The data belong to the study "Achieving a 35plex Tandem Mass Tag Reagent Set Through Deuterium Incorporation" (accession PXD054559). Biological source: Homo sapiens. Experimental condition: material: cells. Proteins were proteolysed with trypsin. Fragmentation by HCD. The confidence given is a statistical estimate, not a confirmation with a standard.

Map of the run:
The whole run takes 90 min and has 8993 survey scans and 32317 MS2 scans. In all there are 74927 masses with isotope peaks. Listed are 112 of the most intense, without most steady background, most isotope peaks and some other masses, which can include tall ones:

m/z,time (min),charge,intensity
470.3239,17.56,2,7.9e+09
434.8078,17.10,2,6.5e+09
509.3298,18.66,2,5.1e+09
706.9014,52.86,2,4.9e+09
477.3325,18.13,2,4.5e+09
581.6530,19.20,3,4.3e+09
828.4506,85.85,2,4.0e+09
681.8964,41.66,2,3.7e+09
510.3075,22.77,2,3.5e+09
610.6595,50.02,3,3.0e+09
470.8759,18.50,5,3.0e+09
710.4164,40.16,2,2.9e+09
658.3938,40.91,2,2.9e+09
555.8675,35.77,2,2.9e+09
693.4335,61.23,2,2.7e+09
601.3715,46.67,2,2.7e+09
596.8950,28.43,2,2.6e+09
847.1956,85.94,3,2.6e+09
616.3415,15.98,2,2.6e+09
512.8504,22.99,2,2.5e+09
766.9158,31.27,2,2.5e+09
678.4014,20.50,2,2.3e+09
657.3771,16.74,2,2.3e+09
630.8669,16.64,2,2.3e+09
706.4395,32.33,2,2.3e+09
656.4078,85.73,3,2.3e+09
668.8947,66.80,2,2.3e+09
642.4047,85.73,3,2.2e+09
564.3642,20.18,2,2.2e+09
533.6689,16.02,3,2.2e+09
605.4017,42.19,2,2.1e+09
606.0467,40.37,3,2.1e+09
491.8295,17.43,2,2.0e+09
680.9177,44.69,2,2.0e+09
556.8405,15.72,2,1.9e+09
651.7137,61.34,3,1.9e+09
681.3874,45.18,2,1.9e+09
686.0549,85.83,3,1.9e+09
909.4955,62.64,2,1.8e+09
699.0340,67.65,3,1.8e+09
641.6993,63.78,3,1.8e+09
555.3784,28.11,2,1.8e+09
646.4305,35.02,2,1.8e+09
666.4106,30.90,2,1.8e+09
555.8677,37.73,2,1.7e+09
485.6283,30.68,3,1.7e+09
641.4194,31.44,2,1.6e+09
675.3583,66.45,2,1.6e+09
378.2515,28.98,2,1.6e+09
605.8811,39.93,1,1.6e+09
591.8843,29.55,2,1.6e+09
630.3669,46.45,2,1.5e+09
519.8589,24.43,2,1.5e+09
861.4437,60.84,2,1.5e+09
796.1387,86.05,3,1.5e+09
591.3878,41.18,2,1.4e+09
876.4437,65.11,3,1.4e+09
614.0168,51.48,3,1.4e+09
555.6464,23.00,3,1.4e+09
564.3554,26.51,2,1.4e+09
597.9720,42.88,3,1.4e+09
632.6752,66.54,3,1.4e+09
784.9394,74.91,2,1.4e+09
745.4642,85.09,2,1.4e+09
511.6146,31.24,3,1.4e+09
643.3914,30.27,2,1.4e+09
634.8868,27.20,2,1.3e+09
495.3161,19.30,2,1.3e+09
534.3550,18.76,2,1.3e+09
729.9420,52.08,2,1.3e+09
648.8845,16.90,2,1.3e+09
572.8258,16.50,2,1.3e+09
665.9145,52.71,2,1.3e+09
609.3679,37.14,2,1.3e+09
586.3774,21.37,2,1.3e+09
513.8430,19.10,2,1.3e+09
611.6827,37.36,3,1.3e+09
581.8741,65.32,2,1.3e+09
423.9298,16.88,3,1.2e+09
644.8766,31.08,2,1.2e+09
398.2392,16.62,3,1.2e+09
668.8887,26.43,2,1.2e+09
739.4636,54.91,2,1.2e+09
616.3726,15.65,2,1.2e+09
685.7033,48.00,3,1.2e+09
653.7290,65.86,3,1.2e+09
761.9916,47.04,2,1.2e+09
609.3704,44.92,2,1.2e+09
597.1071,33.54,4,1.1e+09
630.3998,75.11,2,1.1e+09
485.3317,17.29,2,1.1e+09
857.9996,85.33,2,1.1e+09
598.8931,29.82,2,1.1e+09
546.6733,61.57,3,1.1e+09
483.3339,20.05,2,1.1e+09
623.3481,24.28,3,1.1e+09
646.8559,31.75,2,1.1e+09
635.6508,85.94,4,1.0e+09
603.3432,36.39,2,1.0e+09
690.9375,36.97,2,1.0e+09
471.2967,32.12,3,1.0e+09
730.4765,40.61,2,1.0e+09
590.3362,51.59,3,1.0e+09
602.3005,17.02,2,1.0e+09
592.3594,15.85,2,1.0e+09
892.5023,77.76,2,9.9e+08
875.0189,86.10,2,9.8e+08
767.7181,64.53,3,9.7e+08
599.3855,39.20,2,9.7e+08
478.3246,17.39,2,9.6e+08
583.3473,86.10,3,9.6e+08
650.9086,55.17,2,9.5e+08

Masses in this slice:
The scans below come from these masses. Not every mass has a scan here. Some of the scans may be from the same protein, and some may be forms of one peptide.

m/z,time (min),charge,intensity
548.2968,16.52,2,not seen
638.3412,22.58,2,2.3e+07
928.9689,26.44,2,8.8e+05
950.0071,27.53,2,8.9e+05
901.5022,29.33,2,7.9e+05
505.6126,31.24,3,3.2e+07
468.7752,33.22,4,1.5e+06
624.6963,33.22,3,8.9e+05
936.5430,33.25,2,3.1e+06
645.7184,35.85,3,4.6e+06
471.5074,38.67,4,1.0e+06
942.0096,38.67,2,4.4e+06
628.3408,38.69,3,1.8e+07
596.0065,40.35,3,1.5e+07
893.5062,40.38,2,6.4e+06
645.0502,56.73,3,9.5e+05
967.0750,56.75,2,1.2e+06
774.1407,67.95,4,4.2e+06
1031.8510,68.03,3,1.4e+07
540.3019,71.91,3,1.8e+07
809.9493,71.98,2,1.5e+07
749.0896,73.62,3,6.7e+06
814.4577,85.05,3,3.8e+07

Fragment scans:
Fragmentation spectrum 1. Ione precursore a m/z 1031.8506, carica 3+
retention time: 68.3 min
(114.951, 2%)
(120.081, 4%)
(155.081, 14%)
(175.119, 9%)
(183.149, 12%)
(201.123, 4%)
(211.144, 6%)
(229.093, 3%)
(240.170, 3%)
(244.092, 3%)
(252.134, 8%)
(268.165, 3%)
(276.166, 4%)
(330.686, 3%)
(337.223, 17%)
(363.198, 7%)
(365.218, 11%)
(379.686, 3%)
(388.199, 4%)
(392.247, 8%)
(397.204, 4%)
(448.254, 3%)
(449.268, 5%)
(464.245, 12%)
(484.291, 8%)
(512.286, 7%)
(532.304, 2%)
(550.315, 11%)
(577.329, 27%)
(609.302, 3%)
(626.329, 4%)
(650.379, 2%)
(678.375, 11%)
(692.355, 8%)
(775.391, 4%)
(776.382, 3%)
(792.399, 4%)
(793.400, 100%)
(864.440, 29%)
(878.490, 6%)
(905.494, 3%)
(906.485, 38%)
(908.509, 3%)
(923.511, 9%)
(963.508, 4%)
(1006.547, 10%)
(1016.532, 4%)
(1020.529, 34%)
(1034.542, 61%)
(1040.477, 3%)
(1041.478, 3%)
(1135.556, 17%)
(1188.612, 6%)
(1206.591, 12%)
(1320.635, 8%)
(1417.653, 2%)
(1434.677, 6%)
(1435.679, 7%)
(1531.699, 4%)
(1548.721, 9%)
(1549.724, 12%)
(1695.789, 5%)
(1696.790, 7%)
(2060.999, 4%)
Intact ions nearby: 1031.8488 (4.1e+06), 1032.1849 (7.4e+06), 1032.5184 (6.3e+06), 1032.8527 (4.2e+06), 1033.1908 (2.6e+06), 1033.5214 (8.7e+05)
Annotation: 175.119 y1; 276.166 y2; 363.198 y3; 464.245 y4; 577.329 y5; 692.355 y6; 397.204 y7^2; 864.440 y8; 963.508 y9; 1020.529 y10; 1135.556 y11; 1206.591 y12; 1320.635 y13; 1434.677 y14; 1548.721 y15; 1695.789 y16; 392.247 b1; 449.268 b2; 550.315 b3; 678.375 b4; 793.400 b5; 906.485 b6; 1034.542 b7; 1188.612 b9; 388.199 y7-H2O^2; 1417.653 y14-NH3; 1531.699 y15-NH3; 532.304 b3-H2O; 775.391 b5-H2O; 1016.532 b7-H2O; 650.379 a4; 878.490 a6; 1006.547 a7; 155.081 int(PG); 183.149 int(PL-CO); 211.144 int(PL); 229.093 int(NN); 244.092 int(QD); 252.134 int(PGP); 268.165 int(GPL); 365.218 int(PGPL); 512.286 int(PGPLF); 626.329 int(PGPLFN); 120.081 immonium F; 1435.679 y14+i; 1549.724 y15+i; 1696.790 y16+i
Putative IDs:
#1 [+304.2071]-SGTQDIQPGPLFNNNADGVATDITSTR	firm

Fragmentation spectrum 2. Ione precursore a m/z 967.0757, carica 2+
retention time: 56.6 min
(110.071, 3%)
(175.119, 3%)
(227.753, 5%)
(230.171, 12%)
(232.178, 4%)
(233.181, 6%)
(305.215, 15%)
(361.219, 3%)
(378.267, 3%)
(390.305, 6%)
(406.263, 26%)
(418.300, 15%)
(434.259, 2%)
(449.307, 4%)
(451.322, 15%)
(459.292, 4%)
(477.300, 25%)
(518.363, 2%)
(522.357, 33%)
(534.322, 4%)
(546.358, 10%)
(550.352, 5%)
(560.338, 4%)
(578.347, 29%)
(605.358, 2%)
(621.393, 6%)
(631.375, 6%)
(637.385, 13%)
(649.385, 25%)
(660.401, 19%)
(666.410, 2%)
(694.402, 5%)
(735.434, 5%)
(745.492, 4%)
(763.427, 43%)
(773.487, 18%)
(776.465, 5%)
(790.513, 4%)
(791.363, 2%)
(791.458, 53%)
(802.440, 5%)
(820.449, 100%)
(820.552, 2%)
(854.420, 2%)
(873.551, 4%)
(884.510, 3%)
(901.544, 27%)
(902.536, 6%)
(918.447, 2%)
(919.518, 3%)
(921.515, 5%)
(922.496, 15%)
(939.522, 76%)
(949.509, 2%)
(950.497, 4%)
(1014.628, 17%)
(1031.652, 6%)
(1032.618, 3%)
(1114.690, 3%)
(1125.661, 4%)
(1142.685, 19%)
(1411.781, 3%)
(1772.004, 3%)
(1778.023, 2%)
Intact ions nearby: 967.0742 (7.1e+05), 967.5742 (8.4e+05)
Annotation: 451.322 y1; 522.357 y2; 637.385 y3; 694.402 y4; 791.458 y5; 919.518 y6; 418.300 b1; 546.358 b2; 660.401 b3; 773.487 b4; 901.544 b5; 1014.628 b6; 1142.685 b7; 1411.781 b10; 884.510 b5-NH3; 1125.661 b7-NH3; 390.305 a1; 518.363 a2; 745.492 a4; 873.551 a5; 1114.690 a7; 305.215 whole tag
Putative IDs:
#1 [+304.2071]-LQNLQLQPGN[+0.9840]AK[+304.2071]	firm

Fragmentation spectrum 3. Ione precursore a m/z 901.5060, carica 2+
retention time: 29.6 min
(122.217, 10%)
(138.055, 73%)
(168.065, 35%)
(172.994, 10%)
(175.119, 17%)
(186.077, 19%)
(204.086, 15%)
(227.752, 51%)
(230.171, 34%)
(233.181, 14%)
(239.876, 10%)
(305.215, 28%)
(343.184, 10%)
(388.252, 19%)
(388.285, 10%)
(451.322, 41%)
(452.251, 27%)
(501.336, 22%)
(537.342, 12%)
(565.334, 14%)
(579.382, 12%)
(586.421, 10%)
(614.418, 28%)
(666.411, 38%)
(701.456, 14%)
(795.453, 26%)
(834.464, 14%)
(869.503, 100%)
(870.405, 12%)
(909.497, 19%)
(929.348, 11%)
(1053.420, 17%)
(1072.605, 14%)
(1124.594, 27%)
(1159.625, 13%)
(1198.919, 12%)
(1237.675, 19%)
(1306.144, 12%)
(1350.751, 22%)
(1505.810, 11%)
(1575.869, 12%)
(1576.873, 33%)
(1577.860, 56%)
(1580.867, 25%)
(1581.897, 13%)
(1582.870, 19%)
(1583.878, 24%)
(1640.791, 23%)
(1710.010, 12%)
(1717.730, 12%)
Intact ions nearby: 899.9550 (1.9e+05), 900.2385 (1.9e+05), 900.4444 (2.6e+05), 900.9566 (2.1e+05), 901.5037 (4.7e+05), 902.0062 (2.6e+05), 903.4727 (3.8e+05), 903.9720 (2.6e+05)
Annotation: 451.322 y1; 579.382 y2; 666.411 y3; 795.453 y4; 909.497 y5; 1124.594 y7; 1237.675 y8; 1350.751 y9; 452.251 b1; 565.334 b2; 501.336 b2-CH4SO; 614.418 b3-CH4SO; 701.456 b4-CH4SO; 1072.605 b7-CH4SO; 1159.625 b8-CH4SO; 537.342 a2; 869.503 precursor-CH4SO^2; 305.215 whole tag
Putative IDs:
#1 [+304.2071]-M[+15.9949]LLSQNESQK[+304.2071]	firm

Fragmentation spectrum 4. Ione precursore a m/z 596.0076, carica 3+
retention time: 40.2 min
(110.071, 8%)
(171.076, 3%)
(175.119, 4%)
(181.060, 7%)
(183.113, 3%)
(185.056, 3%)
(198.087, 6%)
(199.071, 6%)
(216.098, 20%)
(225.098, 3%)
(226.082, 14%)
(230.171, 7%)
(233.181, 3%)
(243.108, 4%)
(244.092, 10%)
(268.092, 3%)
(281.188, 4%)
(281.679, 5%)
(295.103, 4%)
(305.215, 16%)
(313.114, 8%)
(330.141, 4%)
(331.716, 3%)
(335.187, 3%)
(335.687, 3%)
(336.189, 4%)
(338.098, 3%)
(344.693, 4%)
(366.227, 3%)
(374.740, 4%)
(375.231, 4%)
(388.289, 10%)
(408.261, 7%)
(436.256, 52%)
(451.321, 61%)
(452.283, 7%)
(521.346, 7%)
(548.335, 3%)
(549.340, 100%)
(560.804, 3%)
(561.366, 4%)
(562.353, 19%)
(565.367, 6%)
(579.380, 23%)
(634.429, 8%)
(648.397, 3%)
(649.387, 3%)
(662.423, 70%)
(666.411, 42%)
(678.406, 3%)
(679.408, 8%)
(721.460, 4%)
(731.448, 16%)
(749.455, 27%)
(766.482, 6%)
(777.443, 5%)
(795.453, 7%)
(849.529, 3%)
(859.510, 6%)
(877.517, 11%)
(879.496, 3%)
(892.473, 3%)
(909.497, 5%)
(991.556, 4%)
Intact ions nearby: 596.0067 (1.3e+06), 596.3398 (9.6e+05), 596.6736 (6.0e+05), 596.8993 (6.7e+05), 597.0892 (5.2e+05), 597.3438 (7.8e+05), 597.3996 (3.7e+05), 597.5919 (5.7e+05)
Against scan 3, the neutral mass is about 16.00 Da lighter. The peaks in common include scan 3's y1, y2, y3, y4 and y5. Moved by the same mass: that scan's b1 to 436.256, b2 to 549.340.
Annotation: 451.321 y1; 579.380 y2; 666.411 y3; 795.453 y4; 909.497 y5; 436.256 b1; 549.340 b2; 662.423 b3; 749.455 b4; 877.517 b5; 991.556 b6; 561.366 y2-H2O; 562.353 y2-NH3; 281.679 y2-NH3^2; 648.397 y3-H2O; 649.387 y3-NH3; 777.443 y4-H2O; 892.473 y5-NH3; 731.448 b4-H2O; 859.510 b5-H2O; 408.261 a1; 521.346 a2; 634.429 a3; 721.460 a4; 198.087 int(SQ-H2O); 216.098 int(SQ); 226.082 int(NE-H2O); 243.108 int(QN); 244.092 int(NE); 330.141 int(SQN); 305.215 whole tag
Putative IDs:
#1 [+304.2071]-MLLSQNESQK[+304.2071]	firm

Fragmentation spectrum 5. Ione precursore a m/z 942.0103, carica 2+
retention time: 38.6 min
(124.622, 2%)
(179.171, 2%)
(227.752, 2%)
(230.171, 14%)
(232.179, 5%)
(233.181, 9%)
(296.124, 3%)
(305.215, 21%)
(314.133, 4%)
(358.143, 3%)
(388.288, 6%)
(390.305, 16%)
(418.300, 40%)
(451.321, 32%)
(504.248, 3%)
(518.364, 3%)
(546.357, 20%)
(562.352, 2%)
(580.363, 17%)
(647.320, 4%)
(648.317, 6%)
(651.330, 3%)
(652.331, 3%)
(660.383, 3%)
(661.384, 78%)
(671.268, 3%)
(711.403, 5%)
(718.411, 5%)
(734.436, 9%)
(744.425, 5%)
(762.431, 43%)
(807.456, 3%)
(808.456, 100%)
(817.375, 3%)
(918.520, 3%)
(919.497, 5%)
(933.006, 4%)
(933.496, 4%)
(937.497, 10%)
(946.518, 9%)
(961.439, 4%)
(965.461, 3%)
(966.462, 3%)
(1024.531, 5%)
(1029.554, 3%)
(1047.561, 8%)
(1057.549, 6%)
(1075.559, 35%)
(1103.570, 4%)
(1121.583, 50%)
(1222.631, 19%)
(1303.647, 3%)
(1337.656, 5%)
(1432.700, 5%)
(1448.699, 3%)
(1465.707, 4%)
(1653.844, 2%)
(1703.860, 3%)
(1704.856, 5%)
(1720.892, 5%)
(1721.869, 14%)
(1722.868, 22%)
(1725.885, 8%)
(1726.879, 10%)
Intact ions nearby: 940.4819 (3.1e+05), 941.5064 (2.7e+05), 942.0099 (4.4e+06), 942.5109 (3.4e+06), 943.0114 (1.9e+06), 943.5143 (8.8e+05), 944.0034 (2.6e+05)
Annotation: 451.321 y1; 580.363 y2; 711.403 y3; 808.456 y4; 937.497 y5; 1024.531 y6; 1121.583 y7; 1222.631 y8; 1337.656 y9; 1465.707 y10; 418.300 b1; 546.357 b2; 661.384 b3; 762.431 b4; 946.518 b6; 1075.559 b7; 1303.647 b9; 1432.700 b10; 562.352 y2-H2O; 1103.570 y7-H2O; 1448.699 y10-NH3; 744.425 b4-H2O; 1057.549 b7-H2O; 390.305 a1; 518.364 a2; 734.436 a4; 918.520 a6; 1047.561 a7; 933.006 precursor-H2O^2; 933.496 precursor-NH3^2; 296.124 int(DTP-H2O); 314.133 int(DTP); 358.143 int(EPM); 671.268 int(PSEPME); 305.215 whole tag
Putative IDs:
#1 [+304.2071]-LQDTPSEPMEK[+304.2071]	firm

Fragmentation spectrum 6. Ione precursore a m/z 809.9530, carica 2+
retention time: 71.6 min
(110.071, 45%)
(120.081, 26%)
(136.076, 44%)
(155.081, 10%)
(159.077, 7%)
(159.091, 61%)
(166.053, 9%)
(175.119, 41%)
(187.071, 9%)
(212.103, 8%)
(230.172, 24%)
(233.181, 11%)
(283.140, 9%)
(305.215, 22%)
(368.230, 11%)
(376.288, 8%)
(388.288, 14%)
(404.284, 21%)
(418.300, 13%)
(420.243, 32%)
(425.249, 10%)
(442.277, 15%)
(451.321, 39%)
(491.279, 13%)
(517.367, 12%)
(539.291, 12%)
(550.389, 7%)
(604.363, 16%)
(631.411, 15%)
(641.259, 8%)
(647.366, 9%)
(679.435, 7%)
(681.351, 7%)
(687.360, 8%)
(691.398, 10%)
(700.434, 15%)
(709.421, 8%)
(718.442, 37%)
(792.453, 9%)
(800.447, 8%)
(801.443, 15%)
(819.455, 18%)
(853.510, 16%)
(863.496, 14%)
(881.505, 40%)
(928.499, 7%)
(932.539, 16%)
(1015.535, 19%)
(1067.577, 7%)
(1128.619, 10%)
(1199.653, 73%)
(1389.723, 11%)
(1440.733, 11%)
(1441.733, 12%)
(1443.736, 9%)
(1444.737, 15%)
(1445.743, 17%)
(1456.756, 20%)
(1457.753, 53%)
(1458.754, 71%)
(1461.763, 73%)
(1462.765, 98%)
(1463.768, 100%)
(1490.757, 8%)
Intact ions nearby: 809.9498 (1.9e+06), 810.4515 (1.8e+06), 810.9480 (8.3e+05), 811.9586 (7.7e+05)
Annotation: 175.119 y1; 442.277 y4; 687.360 y6; 800.447 y7; 928.499 y8; 1015.535 y9; 1128.619 y10; 1199.653 y11; 420.243 b1; 491.279 b2; 604.363 b3; 691.398 b4; 819.455 b5; 932.539 b6; 368.230 y3-NH3; 425.249 y4-NH3; 539.291 y5-NH3; 801.443 precursor-NH3^2; 305.215 whole tag
Putative IDs:
#1 [+304.2071]-DALSQLMNGPIR	firm

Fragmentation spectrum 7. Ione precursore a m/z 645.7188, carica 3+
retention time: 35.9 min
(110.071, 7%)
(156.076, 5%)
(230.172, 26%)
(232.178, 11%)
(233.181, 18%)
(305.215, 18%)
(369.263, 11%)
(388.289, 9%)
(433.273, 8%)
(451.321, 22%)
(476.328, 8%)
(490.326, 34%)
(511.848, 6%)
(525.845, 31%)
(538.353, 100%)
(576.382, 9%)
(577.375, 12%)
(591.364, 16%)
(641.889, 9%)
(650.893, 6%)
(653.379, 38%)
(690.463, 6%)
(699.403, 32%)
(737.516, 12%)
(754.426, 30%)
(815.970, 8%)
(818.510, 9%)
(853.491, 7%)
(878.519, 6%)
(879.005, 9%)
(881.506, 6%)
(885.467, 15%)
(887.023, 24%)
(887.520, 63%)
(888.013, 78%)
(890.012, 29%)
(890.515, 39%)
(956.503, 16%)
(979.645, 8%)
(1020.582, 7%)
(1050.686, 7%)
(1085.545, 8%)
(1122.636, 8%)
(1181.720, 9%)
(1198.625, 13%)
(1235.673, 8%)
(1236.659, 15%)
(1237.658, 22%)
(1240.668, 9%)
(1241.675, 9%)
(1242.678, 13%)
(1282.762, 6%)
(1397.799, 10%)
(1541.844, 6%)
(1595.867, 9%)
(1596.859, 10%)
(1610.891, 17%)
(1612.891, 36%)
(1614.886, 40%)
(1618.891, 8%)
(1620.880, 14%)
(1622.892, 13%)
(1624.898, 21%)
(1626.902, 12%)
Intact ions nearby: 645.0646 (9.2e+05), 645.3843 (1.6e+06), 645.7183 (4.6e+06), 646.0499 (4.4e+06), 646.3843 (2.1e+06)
Annotation: 451.321 y1; 538.353 y2; 653.379 y3; 1085.545 y6; 1198.625 y7; 737.516 b1; 369.263 b1^2; 1282.762 b5; 641.889 b5^2; 1397.799 b6; 699.403 b6^2
Putative IDs:
#1 [+304.2071]-K[+304.2071]IWM[+15.9949]VDSK[+304.2071]	good

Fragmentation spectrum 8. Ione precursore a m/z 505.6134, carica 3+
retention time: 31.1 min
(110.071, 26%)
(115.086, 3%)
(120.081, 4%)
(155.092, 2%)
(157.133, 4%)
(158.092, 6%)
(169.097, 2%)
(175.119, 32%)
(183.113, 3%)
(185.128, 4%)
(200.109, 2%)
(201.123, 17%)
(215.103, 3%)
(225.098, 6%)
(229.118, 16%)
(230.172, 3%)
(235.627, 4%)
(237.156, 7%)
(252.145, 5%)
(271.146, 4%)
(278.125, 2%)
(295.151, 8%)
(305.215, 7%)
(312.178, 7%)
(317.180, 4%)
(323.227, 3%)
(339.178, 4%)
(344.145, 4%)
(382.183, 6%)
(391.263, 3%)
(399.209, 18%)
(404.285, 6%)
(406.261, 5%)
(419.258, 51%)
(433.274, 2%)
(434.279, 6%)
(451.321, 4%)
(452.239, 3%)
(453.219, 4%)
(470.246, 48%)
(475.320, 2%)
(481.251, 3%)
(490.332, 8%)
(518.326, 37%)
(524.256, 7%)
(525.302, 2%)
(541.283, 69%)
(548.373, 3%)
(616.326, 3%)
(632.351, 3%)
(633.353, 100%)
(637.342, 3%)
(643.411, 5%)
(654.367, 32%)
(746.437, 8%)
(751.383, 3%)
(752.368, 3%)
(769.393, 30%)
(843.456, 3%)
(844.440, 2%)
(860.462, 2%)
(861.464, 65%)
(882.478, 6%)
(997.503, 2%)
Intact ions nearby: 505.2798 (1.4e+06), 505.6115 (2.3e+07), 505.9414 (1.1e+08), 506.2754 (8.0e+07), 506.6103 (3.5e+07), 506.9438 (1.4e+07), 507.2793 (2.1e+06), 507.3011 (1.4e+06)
Annotation: 175.119 y1; 312.178 y2; 399.209 y3; 200.109 y3^2; 470.246 y4; 235.627 y4^2; 541.283 y5; 271.146 y5^2; 654.367 y6; 769.393 y7; 882.478 y8; 997.503 y9; 419.258 b1; 518.326 b2; 633.353 b3; 746.437 b4; 861.464 b5; 158.092 y1-NH3; 295.151 y2-NH3; 382.183 y3-NH3; 452.239 y4-H2O; 453.219 y4-NH3; 524.256 y5-NH3; 637.342 y6-NH3; 751.383 y7-H2O; 752.368 y7-NH3; 616.326 b3-NH3; 843.456 b5-H2O; 844.440 b5-NH3; 391.263 a1; 490.332 a2; 157.133 int(LA-CO); 185.128 int(LA); 201.123 int(DL-CO); 215.103 int(VD); 225.098 int(SH); 229.118 int(DL); 344.145 int(DLD); 110.071 immonium H; 305.215 whole tag
Putative IDs:
#1 [+304.2071]-NVDLDLAASHR	firm

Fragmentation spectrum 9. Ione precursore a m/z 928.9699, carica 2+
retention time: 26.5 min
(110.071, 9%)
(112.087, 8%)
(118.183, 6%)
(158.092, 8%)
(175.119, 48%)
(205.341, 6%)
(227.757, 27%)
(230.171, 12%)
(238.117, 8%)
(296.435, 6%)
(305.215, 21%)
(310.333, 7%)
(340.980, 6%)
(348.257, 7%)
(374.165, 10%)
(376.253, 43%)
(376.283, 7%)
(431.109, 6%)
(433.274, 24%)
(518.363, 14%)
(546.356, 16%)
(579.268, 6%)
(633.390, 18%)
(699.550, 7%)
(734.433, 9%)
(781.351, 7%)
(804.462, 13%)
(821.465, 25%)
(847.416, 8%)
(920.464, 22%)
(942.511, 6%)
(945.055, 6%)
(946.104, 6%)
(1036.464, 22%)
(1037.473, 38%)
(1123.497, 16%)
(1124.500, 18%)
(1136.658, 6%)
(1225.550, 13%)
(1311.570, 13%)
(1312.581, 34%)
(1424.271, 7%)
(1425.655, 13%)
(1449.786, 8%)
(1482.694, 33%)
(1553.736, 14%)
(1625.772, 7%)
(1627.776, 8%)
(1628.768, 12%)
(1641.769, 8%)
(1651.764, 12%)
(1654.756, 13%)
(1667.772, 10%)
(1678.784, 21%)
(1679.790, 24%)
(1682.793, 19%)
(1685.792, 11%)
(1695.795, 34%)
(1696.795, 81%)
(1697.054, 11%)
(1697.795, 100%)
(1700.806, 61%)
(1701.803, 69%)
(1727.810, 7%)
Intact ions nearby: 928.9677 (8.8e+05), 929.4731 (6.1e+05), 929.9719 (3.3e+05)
Annotation: 175.119 y1; 579.268 y5; 781.351 y7; 1036.464 y10; 1123.497 y11; 1311.570 y13; 376.253 b1; 433.274 b2; 546.356 b3; 633.390 b4; 734.433 b5; 821.465 b6; 1682.793 b15; 158.092 y1-NH3; 374.165 y3-NH3; 348.257 a1; 518.363 a3; 920.464 precursor-NH3^2; 112.087 immonium R-NH3; 305.215 whole tag; 1124.500 y11+i
Putative IDs:
#1 [+304.2071]-AGLSTSPSAMASTSER	firm

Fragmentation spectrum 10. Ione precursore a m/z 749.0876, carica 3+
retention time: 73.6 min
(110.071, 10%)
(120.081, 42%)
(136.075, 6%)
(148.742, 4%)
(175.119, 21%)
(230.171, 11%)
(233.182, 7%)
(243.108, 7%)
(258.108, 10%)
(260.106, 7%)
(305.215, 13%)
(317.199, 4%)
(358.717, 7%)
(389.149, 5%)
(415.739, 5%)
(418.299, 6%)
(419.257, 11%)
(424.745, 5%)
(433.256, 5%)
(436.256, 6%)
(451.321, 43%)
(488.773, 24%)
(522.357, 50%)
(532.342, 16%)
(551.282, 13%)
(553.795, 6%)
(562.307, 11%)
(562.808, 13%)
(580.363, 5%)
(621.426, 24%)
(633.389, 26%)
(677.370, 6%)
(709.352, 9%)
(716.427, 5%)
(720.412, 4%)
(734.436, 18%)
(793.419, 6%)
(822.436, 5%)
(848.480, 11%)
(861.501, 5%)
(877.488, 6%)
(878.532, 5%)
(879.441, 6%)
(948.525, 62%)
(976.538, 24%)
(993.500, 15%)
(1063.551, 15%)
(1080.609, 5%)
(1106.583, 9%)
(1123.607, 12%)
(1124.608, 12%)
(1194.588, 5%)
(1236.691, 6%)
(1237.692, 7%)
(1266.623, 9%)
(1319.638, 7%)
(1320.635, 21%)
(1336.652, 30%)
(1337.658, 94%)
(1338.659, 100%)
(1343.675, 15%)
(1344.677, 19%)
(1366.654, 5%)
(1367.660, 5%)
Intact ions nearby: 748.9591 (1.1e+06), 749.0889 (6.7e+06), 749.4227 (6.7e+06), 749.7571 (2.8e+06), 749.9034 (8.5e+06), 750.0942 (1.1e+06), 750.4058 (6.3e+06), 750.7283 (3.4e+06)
Annotation: 451.321 y1; 522.357 y2; 621.426 y3; 878.532 y5; 419.257 b1; 532.342 b2; 633.389 b3; 734.436 b4; 848.480 b5; 976.538 b6; 1123.607 b7; 1236.691 b8; 861.501 y5-NH3; 716.427 b4-H2O; 1106.583 b7-NH3; 389.149 int(MQE); 120.081 immonium F; 305.215 whole tag; 1124.608 b7+i; 1237.692 b8+i
Putative IDs:
#1 [+304.2071]-NLTTNQFLMQEVAK[+304.2071]	firm

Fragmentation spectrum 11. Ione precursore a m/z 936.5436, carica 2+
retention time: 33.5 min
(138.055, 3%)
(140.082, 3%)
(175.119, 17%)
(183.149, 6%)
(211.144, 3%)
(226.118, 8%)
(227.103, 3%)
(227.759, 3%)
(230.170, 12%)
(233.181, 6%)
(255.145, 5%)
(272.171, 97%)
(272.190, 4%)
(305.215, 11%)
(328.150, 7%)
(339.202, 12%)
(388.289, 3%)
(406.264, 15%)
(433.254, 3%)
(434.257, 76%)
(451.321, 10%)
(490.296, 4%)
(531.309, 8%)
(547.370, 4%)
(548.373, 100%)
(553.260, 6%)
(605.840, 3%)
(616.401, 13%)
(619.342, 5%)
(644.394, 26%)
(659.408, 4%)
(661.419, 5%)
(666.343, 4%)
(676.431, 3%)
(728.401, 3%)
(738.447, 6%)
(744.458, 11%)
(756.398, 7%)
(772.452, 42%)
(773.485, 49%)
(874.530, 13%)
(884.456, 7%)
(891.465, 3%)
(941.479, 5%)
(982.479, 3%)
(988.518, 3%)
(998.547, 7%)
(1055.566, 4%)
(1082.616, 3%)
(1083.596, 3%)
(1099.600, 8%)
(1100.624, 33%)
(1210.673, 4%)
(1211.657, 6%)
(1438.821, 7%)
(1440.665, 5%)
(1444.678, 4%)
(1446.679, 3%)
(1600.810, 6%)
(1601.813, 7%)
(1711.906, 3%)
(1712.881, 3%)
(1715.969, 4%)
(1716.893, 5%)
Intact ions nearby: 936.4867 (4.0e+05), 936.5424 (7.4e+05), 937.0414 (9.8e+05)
Annotation: 451.321 y1; 548.373 y2; 676.431 y3; 773.485 y4; 874.530 y5; 1100.624 y7; 1438.821 y10; 434.257 b1; 531.309 b2; 644.394 b3; 772.452 b4; 998.547 b6; 1099.600 b7; 659.408 y3-NH3; 1082.616 y7-H2O; 1083.596 y7-NH3; 1210.673 y8-H2O; 1211.657 y8-NH3; 605.840 y8-H2O^2; 406.264 a1; 616.401 a3; 744.458 a4; 183.149 int(PI-CO); 211.144 int(PI); 226.118 int(QP); 227.103 int(PE); 328.150 int(PET); 339.202 int(PIQ); 553.260 int(PETPQ); 666.343 int(PIQPET); 305.215 whole tag
Putative IDs:
#1 [+304.2071]-EPIQPETPQPK[+304.2071]	firm

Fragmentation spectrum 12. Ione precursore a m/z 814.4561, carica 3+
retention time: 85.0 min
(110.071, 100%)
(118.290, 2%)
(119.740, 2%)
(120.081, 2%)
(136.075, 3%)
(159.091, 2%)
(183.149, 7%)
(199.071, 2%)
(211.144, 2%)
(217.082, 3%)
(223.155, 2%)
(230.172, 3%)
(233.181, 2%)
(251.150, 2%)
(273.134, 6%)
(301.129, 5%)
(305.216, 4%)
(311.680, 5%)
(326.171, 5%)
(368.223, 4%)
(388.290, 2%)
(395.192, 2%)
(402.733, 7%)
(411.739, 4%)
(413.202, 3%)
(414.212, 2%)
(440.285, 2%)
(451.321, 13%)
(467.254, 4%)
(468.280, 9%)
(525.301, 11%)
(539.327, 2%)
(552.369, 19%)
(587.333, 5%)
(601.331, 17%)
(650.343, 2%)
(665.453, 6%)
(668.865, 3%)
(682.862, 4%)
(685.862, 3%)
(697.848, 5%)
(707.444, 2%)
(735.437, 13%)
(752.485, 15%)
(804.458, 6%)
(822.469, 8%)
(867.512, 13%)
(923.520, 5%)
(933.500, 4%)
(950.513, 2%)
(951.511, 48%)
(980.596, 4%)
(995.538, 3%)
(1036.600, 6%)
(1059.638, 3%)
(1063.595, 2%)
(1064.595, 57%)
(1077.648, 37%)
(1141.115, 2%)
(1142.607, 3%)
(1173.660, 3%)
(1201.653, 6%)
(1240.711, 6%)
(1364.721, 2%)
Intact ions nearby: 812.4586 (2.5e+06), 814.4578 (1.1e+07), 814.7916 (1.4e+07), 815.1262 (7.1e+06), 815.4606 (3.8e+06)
Annotation: 451.321 y1; 552.369 y2; 665.453 y3; 752.485 y4; 867.512 y5; 980.596 y6; 1077.648 y7; 539.327 y7^2; 1240.711 y8; 468.280 b1; 525.301 b2; 735.437 b4; 822.469 b5; 951.511 b6; 1064.595 b7; 1201.653 b8; 601.331 b8^2; 1364.721 b9; 682.862 b9^2; 1059.638 y7-H2O; 804.458 b5-H2O; 933.500 b6-H2O; 440.285 a1; 707.444 a4; 923.520 a6; 1036.600 a7; 1173.660 a8; 183.149 int(PL-CO); 199.071 int(SE-H2O); 211.144 int(PL); 217.082 int(SE); 223.155 int(LH-CO); 251.150 int(LH); 273.134 int(HY-CO); 301.129 int(HY); 326.171 int(PID); 413.202 int(PIDS); 414.212 int(LHY); 110.071 immonium H; 136.075 immonium Y; 305.216 whole tag
Putative IDs:
#1 [+304.2071]-YGPLSELHYPIDSLTK[+304.2071]	firm

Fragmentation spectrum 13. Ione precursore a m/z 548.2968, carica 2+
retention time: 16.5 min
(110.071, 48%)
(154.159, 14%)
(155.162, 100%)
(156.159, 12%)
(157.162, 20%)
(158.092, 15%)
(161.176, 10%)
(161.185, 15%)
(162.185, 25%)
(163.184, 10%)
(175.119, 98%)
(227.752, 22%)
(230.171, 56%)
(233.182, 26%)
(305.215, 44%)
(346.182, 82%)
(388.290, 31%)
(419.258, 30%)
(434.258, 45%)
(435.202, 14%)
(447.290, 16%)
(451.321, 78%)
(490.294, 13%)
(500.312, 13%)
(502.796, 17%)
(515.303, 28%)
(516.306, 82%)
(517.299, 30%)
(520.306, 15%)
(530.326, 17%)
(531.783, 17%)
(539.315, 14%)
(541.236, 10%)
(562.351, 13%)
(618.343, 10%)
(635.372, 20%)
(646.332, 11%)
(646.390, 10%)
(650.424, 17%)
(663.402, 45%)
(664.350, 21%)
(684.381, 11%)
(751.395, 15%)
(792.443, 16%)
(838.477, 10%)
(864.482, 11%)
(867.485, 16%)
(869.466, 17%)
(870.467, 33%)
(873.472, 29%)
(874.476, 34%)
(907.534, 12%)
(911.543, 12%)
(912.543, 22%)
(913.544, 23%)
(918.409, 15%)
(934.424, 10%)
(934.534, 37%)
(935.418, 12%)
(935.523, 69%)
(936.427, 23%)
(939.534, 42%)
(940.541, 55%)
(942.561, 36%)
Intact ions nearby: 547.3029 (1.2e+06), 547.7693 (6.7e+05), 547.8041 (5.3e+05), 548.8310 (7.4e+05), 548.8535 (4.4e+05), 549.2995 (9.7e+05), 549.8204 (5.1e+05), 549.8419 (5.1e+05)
Annotation: no assignments
Putative IDs: no peptide assigned

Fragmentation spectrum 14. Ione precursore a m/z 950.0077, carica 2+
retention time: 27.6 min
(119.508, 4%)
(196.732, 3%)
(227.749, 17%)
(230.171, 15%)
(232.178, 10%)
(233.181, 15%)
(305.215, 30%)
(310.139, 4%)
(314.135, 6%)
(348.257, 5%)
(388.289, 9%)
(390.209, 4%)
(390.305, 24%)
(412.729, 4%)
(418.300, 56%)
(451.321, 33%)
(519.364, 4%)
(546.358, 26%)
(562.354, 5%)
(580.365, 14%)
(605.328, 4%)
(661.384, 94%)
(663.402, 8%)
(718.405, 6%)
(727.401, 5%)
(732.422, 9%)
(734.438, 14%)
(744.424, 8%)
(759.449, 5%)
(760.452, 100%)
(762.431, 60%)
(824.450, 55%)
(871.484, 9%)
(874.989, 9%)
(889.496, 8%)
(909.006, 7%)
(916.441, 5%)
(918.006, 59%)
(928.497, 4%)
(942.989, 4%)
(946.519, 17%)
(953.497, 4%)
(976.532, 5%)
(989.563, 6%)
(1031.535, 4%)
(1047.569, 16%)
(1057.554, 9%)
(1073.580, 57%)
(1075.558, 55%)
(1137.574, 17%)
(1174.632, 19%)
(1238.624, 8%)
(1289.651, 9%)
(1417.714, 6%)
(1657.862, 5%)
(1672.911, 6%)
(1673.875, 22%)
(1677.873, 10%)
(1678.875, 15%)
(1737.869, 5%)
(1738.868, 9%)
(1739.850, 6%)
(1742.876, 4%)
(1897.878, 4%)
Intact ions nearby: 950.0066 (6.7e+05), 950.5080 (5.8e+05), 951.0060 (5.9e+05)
Against scan 5, the neutral mass is about 15.99 Da heavier. The peaks in common include that scan's b1, b2, b3, b4, b6, b7, y1 and y2. Shifted by that mass: that scan's y3 to 727.401, y4 to 824.450, y5 to 953.497, y7 to 1137.574, y8 to 1238.624.
Annotation: 451.321 y1; 580.365 y2; 727.401 y3; 824.450 y4; 953.497 y5; 1137.574 y7; 1238.624 y8; 418.300 b1; 546.358 b2; 661.384 b3; 762.431 b4; 946.519 b6; 1075.558 b7; 562.354 y2-H2O; 663.402 y3-CH4SO; 760.452 y4-CH4SO; 889.496 y5-CH4SO; 976.532 y6-CH4SO; 1073.580 y7-CH4SO; 1174.632 y8-CH4SO; 1289.651 y9-CH4SO; 1417.714 y10-CH4SO; 744.424 b4-H2O; 928.497 b6-H2O; 1057.554 b7-H2O; 390.305 a1; 734.438 a4; 1047.569 a7; 918.006 precursor-CH4SO^2; 314.135 int(DTP); 305.215 whole tag
Putative IDs:
#1 [+304.2071]-LQDTPSEPM[+15.9949]EK[+304.2071]	firm

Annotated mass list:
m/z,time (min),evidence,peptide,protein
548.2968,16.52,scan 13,not assigned,-
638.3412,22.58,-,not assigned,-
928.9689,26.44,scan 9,[+304.2071]-AGLSTSPSAMASTSER,HERC1
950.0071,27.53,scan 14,[+304.2071]-LQDTPSEPM[+15.9949]EK[+304.2071],RBM19
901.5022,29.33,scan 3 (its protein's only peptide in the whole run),[+304.2071]-M[+15.9949]LLSQNESQK[+304.2071],C18orf21 (rests on one peptide)
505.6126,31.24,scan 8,[+304.2071]-NVDLDLAASHR,HERC1
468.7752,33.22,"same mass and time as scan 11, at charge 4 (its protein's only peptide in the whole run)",[+304.2071]-EPIQPETPQPK[+304.2071],PRIM2 (rests on one peptide)
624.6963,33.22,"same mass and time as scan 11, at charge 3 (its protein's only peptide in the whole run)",[+304.2071]-EPIQPETPQPK[+304.2071],PRIM2 (rests on one peptide)
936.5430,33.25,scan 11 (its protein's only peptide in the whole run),[+304.2071]-EPIQPETPQPK[+304.2071],PRIM2 (rests on one peptide)
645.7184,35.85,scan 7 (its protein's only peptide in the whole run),[+304.2071]-K[+304.2071]IWM[+15.9949]VDSK[+304.2071],ME3 (rests on one peptide)
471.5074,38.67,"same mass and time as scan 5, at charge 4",[+304.2071]-LQDTPSEPMEK[+304.2071],RBM19
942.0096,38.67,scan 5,[+304.2071]-LQDTPSEPMEK[+304.2071],RBM19
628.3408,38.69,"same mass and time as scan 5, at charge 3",[+304.2071]-LQDTPSEPMEK[+304.2071],RBM19
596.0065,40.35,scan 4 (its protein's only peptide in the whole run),[+304.2071]-MLLSQNESQK[+304.2071],C18orf21 (rests on one peptide)
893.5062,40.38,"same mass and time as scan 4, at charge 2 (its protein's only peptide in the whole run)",[+304.2071]-MLLSQNESQK[+304.2071],C18orf21 (rests on one peptide)
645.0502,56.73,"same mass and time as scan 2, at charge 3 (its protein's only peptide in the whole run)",[+304.2071]-LQNLQLQPGN[+0.9840]AK[+304.2071],SCP2 (rests on one peptide)
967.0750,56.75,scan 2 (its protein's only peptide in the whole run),[+304.2071]-LQNLQLQPGN[+0.9840]AK[+304.2071],SCP2 (rests on one peptide)
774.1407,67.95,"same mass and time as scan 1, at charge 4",[+304.2071]-SGTQDIQPGPLFNNNADGVATDITSTR,ZC3HAV1
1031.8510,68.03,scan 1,[+304.2071]-SGTQDIQPGPLFNNNADGVATDITSTR,ZC3HAV1
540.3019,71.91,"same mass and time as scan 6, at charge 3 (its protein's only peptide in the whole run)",[+304.2071]-DALSQLMNGPIR,SCPEP1 (rests on one peptide)
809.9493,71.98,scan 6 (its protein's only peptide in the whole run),[+304.2071]-DALSQLMNGPIR,SCPEP1 (rests on one peptide)
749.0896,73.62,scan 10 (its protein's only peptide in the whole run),[+304.2071]-NLTTNQFLMQEVAK[+304.2071],FAM120C (rests on one peptide)
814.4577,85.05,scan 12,[+304.2071]-YGPLSELHYPIDSLTK[+304.2071],RBM19

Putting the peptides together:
- Scans 5, 12 and 14: 2 peptides of Probable RNA-binding protein 19 (RBM19, Q9Y4C8). These scans cover residues 425-440 and 672-682 of its 960 residues.
- Scans 8 and 9: 2 peptides of Probable E3 ubiquitin-protein ligase HERC1 (HERC1, Q15751). These scans cover residues 1533-1543 and 3233-3248 of its 4861 residues.